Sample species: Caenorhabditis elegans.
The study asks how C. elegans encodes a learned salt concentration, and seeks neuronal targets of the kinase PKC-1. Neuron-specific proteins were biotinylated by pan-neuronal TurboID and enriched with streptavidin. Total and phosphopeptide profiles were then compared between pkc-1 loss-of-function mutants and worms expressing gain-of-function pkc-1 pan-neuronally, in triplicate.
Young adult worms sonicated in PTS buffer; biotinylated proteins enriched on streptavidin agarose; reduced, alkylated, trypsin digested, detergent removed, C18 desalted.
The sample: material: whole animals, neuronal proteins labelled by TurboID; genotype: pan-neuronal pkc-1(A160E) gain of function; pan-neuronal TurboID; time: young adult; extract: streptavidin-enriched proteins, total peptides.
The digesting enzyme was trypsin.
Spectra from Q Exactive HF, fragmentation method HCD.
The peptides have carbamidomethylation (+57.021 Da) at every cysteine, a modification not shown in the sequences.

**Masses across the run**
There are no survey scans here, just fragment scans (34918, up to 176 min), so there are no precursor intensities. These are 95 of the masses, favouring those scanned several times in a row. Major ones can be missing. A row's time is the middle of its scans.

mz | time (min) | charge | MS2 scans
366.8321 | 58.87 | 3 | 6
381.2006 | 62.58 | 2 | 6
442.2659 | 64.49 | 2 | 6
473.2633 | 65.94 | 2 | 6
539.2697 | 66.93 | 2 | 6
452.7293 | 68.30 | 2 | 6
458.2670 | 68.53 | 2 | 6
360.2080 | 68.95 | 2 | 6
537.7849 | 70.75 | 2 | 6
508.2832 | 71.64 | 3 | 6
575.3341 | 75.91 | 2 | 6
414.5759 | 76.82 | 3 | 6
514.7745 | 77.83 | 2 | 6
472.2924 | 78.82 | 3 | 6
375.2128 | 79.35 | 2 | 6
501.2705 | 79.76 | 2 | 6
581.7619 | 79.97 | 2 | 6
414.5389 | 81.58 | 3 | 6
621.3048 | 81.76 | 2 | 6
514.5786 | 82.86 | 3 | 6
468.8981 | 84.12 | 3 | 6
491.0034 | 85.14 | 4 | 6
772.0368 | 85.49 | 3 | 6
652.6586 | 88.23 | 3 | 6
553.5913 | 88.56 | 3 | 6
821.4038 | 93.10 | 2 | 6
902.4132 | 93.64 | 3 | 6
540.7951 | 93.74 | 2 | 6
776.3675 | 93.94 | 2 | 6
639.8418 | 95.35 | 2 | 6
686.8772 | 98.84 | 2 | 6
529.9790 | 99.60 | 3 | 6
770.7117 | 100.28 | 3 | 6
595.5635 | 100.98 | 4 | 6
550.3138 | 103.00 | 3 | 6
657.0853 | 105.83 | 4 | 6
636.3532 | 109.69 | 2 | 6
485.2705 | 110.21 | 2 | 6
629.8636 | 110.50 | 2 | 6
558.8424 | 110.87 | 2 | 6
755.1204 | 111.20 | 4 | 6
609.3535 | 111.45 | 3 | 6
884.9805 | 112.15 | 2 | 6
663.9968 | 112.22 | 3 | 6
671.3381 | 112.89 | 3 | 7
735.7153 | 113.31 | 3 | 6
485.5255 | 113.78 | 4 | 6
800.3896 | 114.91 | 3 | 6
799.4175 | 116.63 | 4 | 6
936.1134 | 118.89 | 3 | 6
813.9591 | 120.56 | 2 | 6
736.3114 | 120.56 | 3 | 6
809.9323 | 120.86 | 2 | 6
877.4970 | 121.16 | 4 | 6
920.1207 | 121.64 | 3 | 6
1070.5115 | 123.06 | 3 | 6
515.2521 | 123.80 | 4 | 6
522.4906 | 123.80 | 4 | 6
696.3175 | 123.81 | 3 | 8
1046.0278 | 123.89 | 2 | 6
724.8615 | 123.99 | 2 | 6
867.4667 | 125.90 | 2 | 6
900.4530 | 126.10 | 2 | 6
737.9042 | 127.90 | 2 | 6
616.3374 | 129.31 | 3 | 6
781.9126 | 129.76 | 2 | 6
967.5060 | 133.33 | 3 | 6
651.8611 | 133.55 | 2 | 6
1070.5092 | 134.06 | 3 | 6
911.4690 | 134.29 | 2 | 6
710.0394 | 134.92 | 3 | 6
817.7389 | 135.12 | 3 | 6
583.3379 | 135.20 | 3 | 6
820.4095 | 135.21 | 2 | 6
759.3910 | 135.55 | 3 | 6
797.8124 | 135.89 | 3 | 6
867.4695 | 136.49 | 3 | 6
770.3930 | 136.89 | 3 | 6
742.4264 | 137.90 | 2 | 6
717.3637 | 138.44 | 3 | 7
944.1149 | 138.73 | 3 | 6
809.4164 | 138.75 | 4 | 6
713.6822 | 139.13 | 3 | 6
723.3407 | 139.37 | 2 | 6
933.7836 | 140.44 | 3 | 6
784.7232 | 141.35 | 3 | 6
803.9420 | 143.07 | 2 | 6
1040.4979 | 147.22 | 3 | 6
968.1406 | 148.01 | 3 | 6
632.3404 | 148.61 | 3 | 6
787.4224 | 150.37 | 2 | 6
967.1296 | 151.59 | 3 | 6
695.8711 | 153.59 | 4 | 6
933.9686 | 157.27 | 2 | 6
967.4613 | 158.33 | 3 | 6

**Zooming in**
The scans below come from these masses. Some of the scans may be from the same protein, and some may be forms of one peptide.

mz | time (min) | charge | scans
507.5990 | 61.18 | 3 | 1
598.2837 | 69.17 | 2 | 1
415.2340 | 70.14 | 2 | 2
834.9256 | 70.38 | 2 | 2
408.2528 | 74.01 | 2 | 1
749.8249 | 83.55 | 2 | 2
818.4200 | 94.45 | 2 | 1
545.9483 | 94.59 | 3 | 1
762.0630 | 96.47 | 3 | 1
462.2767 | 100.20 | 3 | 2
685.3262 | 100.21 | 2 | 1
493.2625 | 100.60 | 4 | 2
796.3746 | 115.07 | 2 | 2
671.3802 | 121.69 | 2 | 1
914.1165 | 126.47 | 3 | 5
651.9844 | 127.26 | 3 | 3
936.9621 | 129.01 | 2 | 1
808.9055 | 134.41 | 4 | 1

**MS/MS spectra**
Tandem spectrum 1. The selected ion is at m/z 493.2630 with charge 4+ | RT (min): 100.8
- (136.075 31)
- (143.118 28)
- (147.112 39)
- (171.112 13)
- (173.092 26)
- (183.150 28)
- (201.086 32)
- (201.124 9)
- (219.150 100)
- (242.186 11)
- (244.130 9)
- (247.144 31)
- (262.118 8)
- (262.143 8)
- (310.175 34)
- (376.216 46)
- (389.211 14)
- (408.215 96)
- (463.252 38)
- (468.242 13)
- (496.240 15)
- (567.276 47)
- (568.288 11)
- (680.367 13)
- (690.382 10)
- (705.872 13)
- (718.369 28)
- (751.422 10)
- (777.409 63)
Peptide call: FVAEIKDFDKPLAGEYK (confident)
Explained peaks: {"219.150": "a2", "777.409": "y7", "567.276": "y5", "147.112": "y1", "310.175": "y2", "201.086": "int AE", "247.144": "b2", "136.075": "Y immonium", "143.118": "int VA-CO", "173.092": "int AE-CO", "496.240": "y4", "389.211": "y7 2+", "171.112": "int VA", "705.872": "y12 2+", "680.367": "y6", "468.242": "int PLAGE", "242.186": "int IK", "244.130": "int KD"}

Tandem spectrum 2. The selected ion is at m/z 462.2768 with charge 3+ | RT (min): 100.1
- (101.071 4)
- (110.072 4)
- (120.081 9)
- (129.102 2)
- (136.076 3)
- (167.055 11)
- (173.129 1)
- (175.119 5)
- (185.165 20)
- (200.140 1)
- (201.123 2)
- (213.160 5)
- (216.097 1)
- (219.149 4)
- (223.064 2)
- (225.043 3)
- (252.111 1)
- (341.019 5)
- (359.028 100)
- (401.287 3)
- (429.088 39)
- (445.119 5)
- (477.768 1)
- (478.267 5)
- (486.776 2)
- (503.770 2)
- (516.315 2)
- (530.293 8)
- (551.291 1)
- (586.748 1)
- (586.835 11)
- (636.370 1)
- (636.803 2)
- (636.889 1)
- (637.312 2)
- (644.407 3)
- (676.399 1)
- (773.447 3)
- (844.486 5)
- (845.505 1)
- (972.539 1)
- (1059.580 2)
Peptide call: IVLSQAEKDLLR (confident)
Explained peaks: {"185.165": "a2", "586.835": "y10 2+", "530.293": "y9 2+", "844.486": "y7", "478.267": "y8-NH3 2+", "175.119": "y1", "213.160": "b2", "101.071": "Q immonium", "644.407": "y5", "401.287": "y3", "773.447": "y6", "1059.580": "y9", "516.315": "y4", "486.776": "y8 2+", "636.370": "y11 2+", "972.539": "y8", "477.768": "y8-H2O 2+"}

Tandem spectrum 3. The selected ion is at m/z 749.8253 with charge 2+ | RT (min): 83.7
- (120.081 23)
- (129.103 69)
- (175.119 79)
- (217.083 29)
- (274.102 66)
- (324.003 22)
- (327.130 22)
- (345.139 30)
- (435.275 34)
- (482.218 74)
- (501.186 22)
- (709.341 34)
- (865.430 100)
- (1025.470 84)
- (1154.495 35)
Peptide call: TDGAECGVQVFCR (confident)
Explained peaks: {"865.430": "y7", "1025.470": "y8", "175.119": "y1", "482.218": "y3", "274.102": "b3", "1154.495": "y9", "709.341": "y5", "345.139": "b4", "217.083": "b2", "120.081": "F immonium", "327.130": "b4-H2O"}

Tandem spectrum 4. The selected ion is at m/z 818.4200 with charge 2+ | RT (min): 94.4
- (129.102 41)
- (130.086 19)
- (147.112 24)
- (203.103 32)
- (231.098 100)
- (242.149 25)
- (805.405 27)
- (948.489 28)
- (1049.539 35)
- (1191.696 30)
Peptide call: TELDKTEEEISTLK (probable)
Explained peaks: {"231.098": "b2", "129.102": "y1-H2O", "1049.539": "y9", "203.103": "a2", "948.489": "y8", "147.112": "y1", "130.086": "y1-NH3"}

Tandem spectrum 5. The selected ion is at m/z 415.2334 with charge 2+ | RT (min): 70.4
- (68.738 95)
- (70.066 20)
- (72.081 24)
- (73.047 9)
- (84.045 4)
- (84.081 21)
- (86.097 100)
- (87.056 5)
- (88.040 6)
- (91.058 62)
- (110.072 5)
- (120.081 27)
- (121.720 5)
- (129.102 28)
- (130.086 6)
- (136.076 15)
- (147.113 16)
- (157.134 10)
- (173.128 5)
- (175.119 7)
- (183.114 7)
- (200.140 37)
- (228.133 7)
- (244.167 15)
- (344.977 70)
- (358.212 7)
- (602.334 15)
Peptide call: NIMINPK (likely)
Explained peaks: {"86.097": "L/I immonium", "200.140": "a2", "129.102": "y1-H2O", "84.081": "K-NH3 immonium", "70.066": "P immonium", "147.113": "y1", "602.334": "y5", "244.167": "y2", "358.212": "y3", "228.133": "b2", "130.086": "y1-NH3", "87.056": "a1"}

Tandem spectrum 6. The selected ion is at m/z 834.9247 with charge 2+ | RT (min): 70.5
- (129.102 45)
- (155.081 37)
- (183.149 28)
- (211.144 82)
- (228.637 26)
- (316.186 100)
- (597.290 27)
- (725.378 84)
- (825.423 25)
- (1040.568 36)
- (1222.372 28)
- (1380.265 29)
Peptide call: GPSQTGTPVAEEAKPIS (probable)
Explained peaks: {"316.186": "y3", "155.081": "b2", "1040.568": "y10", "597.290": "int PVAEEA", "825.423": "b9"}

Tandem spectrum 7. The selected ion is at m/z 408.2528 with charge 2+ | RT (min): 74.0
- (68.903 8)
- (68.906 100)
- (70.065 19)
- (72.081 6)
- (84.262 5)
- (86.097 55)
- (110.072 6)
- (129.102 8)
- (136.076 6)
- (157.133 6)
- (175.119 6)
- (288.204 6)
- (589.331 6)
Peptide call: ILETALR (probable)
Explained peaks: {"86.097": "L/I immonium", "589.331": "y5", "288.204": "y2", "175.119": "y1"}

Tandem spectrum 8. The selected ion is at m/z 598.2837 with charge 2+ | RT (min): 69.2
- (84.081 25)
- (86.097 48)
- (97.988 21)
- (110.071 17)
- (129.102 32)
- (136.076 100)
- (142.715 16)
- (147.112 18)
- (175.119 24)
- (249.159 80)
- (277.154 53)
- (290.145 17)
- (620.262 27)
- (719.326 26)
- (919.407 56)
Peptide call: YLAEVASGDDR (confident)
Explained peaks: {"136.076": "Y immonium", "249.159": "a2", "919.407": "y9", "277.154": "b2", "86.097": "L/I immonium", "620.262": "y6", "719.326": "y7", "175.119": "y1", "290.145": "y2"}

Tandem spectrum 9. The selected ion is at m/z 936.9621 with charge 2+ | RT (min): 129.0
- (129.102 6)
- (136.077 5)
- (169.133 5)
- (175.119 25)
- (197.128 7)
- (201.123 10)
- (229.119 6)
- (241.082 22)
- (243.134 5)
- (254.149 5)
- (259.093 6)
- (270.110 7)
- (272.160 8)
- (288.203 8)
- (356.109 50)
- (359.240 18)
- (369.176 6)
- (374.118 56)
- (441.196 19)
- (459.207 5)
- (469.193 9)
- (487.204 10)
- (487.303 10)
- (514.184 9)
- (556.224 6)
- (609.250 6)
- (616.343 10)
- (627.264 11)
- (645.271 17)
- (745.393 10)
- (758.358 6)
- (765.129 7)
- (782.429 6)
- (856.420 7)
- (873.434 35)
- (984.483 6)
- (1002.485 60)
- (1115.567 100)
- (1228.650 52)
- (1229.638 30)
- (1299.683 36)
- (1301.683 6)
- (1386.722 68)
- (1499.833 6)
Peptide call: EEDISAILEQEEQAIR (confident)
Explained peaks: {"1115.567": "y9", "1386.722": "y12", "1002.485": "y8", "374.118": "b3", "1228.650": "y10", "356.109": "b3-H2O", "1299.683": "y11", "873.434": "y7", "175.119": "y1", "241.082": "b2-H2O", "359.240": "y3", "645.271": "b6", "627.264": "b6-H2O", "487.303": "y4", "745.393": "y6", "487.204": "b4", "201.123": "int IS", "616.343": "y5", "469.193": "b4-H2O", "288.203": "y2", "272.160": "int ISA", "856.420": "y7-NH3", "758.358": "b7", "229.119": "int DI", "259.093": "b2", "984.483": "y8-H2O", "556.224": "b5-H2O", "254.149": "int ISA-H2O", "459.207": "a4", "243.134": "int LE"}

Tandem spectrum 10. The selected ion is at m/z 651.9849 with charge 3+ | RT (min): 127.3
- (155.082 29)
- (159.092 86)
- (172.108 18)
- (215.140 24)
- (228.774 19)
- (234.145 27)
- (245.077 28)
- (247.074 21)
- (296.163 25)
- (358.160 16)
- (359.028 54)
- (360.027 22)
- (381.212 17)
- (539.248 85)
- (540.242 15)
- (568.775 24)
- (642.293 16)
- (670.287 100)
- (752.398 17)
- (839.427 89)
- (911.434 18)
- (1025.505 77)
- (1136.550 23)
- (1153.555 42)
Peptide call: QALEDMIQWSENKFSK (probable)
Explained peaks: {"670.287": "b6-H2O", "839.427": "y7", "159.092": "W immonium", "539.248": "b5-H2O", "1025.505": "y8", "1153.555": "y9", "245.077": "int ED", "234.145": "y2", "296.163": "b3-NH3", "568.775": "y9-NH3 2+", "1136.550": "y9-NH3", "247.074": "int DM", "911.434": "b8-H2O", "172.108": "a2", "381.212": "y3", "752.398": "y6", "358.160": "int LED"}

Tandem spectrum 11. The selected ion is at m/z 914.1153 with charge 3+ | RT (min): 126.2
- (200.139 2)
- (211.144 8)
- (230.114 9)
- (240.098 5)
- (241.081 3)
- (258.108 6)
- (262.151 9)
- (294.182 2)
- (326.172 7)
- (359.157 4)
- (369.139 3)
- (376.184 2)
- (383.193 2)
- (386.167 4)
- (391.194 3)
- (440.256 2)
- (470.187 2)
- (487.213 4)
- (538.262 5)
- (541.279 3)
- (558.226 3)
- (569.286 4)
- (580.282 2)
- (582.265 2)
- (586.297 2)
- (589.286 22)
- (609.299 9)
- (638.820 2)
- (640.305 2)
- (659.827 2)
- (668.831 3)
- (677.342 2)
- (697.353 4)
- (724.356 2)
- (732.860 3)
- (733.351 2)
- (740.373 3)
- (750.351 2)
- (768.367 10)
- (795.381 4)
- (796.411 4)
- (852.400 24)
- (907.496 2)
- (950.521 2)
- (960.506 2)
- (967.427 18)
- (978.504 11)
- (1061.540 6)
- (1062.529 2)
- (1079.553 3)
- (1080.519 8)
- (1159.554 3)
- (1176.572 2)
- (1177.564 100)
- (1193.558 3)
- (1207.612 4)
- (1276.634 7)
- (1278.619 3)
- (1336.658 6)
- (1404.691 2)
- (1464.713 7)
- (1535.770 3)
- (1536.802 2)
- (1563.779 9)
Peptide call: no reliable match

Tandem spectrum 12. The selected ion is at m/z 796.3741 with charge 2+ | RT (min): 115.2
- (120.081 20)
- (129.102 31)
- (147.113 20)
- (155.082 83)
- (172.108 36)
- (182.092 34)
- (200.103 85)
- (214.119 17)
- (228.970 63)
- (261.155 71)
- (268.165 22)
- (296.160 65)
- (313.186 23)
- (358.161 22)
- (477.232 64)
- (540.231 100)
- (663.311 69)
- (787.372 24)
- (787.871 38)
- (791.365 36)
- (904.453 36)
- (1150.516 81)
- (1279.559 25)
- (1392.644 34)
Compared with scan 10, the neutral mass is about 362.20 Da lighter. Moved by the same mass: scan 10's y7 to 477.232 (y4 here), y8 to 663.311 (y5 here), y9 to 791.365 (y6 here).
Peptide call: QALEDMIQWSENK (confident)
Explained peaks: {"540.231": "b5-NH3", "200.103": "b2", "1150.516": "y9", "261.155": "y2", "663.311": "y5", "296.160": "b3-NH3", "477.232": "y4", "787.871": "parent-H2O 2+ iso1", "791.365": "y6", "904.453": "y7", "172.108": "a2", "1392.644": "y11", "182.092": "b2-H2O", "129.102": "y1-H2O", "1279.559": "y10", "787.372": "parent-H2O 2+", "313.186": "b3", "358.161": "int LED", "147.113": "y1"}

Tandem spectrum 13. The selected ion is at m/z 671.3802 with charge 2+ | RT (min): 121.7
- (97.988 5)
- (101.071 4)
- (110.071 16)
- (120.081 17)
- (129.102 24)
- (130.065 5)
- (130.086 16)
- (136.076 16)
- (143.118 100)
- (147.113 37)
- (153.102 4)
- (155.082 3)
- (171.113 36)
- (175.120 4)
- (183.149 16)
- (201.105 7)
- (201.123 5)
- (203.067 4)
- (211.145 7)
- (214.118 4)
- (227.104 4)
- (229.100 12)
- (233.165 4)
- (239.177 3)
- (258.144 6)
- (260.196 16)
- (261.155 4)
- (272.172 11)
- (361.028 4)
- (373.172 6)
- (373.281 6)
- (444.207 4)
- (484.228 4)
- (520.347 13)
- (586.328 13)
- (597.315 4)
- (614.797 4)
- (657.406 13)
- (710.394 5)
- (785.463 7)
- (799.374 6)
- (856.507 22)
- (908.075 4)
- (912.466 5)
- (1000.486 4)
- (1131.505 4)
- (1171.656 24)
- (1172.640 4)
Peptide call: GISDLAQHFLLK (confident)
Explained peaks: {"143.118": "a2", "147.113": "y1", "171.113": "b2", "129.102": "y1-H2O", "1171.656": "y10", "856.507": "y7", "120.081": "F immonium", "130.086": "y1-NH3", "110.071": "H immonium", "260.196": "y2", "657.406": "y5", "520.347": "y4", "586.328": "y10 2+", "785.463": "y6", "373.281": "y3", "373.172": "b4", "258.144": "b3", "201.123": "int IS", "101.071": "Q immonium", "153.102": "b2-H2O", "484.228": "int AQHF", "203.067": "int SD"}

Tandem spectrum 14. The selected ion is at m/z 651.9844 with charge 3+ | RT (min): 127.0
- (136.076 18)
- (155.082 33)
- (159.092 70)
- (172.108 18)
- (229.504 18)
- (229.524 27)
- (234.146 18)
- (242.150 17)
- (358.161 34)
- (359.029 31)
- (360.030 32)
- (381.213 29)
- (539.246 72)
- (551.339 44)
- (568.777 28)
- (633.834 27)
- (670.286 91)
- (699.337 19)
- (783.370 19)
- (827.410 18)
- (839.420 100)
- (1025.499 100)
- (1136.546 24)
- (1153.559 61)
Same precursor as scan 10 and at about the same time. The peaks in common include that scan's y2, y3, y7, y8 and y9.
Peptide call: QALEDMIQWSENKFSK (probable)
Explained peaks: {"1025.499": "y8", "839.420": "y7", "670.286": "b6-H2O", "539.246": "b5-H2O", "159.092": "W immonium", "1153.559": "y9", "358.161": "int LED", "381.213": "y3", "568.777": "y9-NH3 2+", "633.834": "y10 2+", "1136.546": "y9-NH3", "699.337": "y11 2+", "783.370": "b7-H2O", "234.146": "y2", "172.108": "a2", "242.150": "int IQ"}

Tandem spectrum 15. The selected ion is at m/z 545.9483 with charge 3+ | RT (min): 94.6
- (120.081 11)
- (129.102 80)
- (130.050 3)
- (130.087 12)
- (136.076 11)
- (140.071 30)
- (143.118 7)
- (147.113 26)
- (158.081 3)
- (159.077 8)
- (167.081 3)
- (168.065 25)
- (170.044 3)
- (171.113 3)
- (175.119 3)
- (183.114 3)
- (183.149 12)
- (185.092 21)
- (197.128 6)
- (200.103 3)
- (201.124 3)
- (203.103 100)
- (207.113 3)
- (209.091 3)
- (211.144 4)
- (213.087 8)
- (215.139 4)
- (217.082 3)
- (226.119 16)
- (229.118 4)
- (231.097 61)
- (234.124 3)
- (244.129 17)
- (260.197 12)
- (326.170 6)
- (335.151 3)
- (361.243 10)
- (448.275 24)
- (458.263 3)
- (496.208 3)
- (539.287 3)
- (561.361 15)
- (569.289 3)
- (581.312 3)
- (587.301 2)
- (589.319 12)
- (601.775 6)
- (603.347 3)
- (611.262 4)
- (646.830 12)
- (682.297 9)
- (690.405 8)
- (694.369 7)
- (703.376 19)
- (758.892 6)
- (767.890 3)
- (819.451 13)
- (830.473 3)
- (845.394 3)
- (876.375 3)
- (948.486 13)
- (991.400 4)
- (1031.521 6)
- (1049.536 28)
The same neutral mass as scan 4, in a different charge state and at about the same time. Shared peaks include scan 4's b2, y1, y8 and y9.
Peptide call: TELDKTEEEISTLK (confident)
Explained peaks: {"203.103": "a2", "129.102": "y1-H2O", "231.097": "b2", "1049.536": "y9", "147.113": "y1", "448.275": "y4", "703.376": "y12 2+", "244.129": "int DK", "561.361": "y5", "819.451": "y7", "948.486": "y8", "260.197": "y2", "589.319": "y10 2+", "646.830": "y11 2+", "130.087": "y1-NH3", "361.243": "y3", "690.405": "y6", "213.087": "b2-H2O", "694.369": "y12-H2O 2+", "1031.521": "y9-H2O", "326.170": "b3-H2O", "758.892": "y13-H2O 2+", "197.128": "int TL-H2O", "229.118": "int LD", "215.139": "int TL", "569.289": "b5-H2O", "183.114": "int IS-H2O", "201.124": "int IS", "458.263": "int LDKT", "767.890": "y13 2+", "587.301": "b5"}

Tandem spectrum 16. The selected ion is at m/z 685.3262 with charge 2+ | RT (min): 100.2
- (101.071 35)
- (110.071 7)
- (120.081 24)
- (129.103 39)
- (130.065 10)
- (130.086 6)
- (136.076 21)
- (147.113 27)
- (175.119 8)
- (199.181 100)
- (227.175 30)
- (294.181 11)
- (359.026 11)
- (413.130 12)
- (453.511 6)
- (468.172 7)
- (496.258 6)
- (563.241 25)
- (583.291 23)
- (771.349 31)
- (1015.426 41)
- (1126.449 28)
Peptide call: unassigned

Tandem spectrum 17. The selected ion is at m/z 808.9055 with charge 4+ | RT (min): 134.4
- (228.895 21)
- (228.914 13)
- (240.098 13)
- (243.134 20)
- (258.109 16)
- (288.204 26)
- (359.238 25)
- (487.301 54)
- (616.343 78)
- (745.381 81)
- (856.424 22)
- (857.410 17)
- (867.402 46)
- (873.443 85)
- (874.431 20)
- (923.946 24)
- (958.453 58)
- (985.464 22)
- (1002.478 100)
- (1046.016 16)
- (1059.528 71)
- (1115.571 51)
Compared with scan 9, the neutral mass is about 1359.68 Da heavier. Recurring here: scan 9's y2, y3, y4, y5, y6, y7, y8 and y9.
Peptide call: KGESQTSLEIMREEDISAILEQEEQAIR (probable)
Explained peaks: {"1002.478": "y8", "873.443": "y7", "745.381": "y6", "616.343": "y5", "1059.528": "b19 2+", "958.453": "b17-H2O 2+", "487.301": "y4", "1115.571": "y9", "867.402": "b15 2+", "288.204": "y2", "359.238": "y3", "923.946": "b16 2+", "856.424": "y7-NH3", "985.464": "y8-NH3", "243.134": "int LE", "258.109": "int EQ", "240.098": "int EQ-H2O"}

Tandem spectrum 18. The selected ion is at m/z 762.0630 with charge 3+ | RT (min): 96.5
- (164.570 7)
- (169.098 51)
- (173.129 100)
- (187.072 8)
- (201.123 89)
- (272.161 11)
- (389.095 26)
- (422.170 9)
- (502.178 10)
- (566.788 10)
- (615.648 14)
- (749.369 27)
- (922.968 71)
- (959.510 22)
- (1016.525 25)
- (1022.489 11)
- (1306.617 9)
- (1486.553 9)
Peptide call: SIAPAPPMLTSTTGPITDEEKK (probable)
Explained peaks: {"173.129": "a2", "201.123": "b2", "922.968": "y17 2+", "169.098": "int AP", "749.369": "y6", "1016.525": "y9", "959.510": "y8", "272.161": "b3"}

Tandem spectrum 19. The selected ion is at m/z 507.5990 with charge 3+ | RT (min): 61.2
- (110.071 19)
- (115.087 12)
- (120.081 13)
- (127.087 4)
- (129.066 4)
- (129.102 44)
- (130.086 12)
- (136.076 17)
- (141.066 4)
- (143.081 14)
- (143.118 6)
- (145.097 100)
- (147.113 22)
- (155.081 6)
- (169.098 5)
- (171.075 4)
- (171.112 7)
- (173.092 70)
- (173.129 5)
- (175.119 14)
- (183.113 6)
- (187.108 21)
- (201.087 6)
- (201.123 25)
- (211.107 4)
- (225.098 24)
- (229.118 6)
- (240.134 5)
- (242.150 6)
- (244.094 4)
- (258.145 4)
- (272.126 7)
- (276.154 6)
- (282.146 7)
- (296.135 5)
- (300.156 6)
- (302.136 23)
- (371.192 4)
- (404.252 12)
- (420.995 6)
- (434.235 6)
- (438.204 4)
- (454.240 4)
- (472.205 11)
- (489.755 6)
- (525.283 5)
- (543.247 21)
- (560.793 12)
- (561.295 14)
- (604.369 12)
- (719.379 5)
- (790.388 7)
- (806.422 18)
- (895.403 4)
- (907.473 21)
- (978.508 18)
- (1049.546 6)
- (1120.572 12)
Peptide call: TAEVAAATSDTVKEK (confident)
Explained peaks: {"145.097": "a2", "173.092": "b2", "129.102": "y1-H2O", "201.123": "int TV", "302.136": "b3", "147.113": "y1", "907.473": "y8", "978.508": "y9", "806.422": "y7", "143.081": "int AA", "561.295": "y11 2+ iso1", "604.369": "y5", "130.086": "y1-NH3", "1120.572": "y11", "404.252": "y3", "115.087": "int AA-CO", "560.793": "y11 2+", "171.112": "int VA", "282.146": "int AEV-H2O", "242.150": "int VAA", "183.113": "int TV-H2O", "229.118": "int EV", "155.081": "b2-H2O", "1049.546": "y10", "300.156": "int AEV", "143.118": "int VA-CO", "201.087": "int AE", "489.755": "y9 2+", "276.154": "y2", "719.379": "y6", "525.283": "y10 2+", "173.129": "int TV-CO", "211.107": "int EV-H2O", "454.240": "y8 2+", "371.192": "int AEVA", "258.145": "y2-H2O"}

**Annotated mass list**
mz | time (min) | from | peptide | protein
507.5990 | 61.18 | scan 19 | TAEVAAATSDTVKEK | F13E6.1
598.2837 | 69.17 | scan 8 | YLAEVASGDDR | ftt-2
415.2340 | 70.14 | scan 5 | NIMINPK (uncertain) | cct-3, if the peptide is right
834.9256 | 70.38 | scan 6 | GPSQTGTPVAEEAKPIS | F13E6.1
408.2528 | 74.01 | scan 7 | ILETALR | unc-116
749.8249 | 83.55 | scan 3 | TDGAECGVQVFCR | unc-116
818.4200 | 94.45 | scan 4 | TELDKTEEEISTLK | F13E6.1
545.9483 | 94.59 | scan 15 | TELDKTEEEISTLK | F13E6.1
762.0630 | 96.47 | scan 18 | SIAPAPPMLTSTTGPITDEEKK | unc-116
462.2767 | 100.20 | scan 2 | IVLSQAEKDLLR | F13E6.1
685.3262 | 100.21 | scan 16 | unknown | -
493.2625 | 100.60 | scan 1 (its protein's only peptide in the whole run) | FVAEIKDFDKPLAGEYK | zig-12 (rests on one peptide)
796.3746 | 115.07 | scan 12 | QALEDMIQWSENK | cct-3
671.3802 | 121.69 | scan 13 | GISDLAQHFLLK | cct-3
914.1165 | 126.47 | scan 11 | unknown | -
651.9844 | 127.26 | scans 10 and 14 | QALEDMIQWSENKFSK | cct-3
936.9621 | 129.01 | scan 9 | EEDISAILEQEEQAIR | cct-3
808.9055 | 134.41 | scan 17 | KGESQTSLEIMREEDISAILEQEEQAIR | cct-3

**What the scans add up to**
- Scans 2, 4, 6, 15 and 19: 4 peptides of Uncharacterized protein F13E6.1 (F13E6.1, P55326). These scans cover residues 54-79, 124-138 and 179-195 of its 195 residues.
- Scans 3, 7 and 18: 3 peptides of Kinesin heavy chain (unc-116, P34540). These scans cover residues 5-17, 408-429 and 745-751 of its 815 residues.
- Scans 9, 10, 12, 13, 14 and 17: 5 peptides of T-complex protein 1 subunit gamma (cct-3, Q9N4J8). These scans cover residues 130-145, 252-279 and 298-309 of its 543 residues. Scan 5 may belong here too.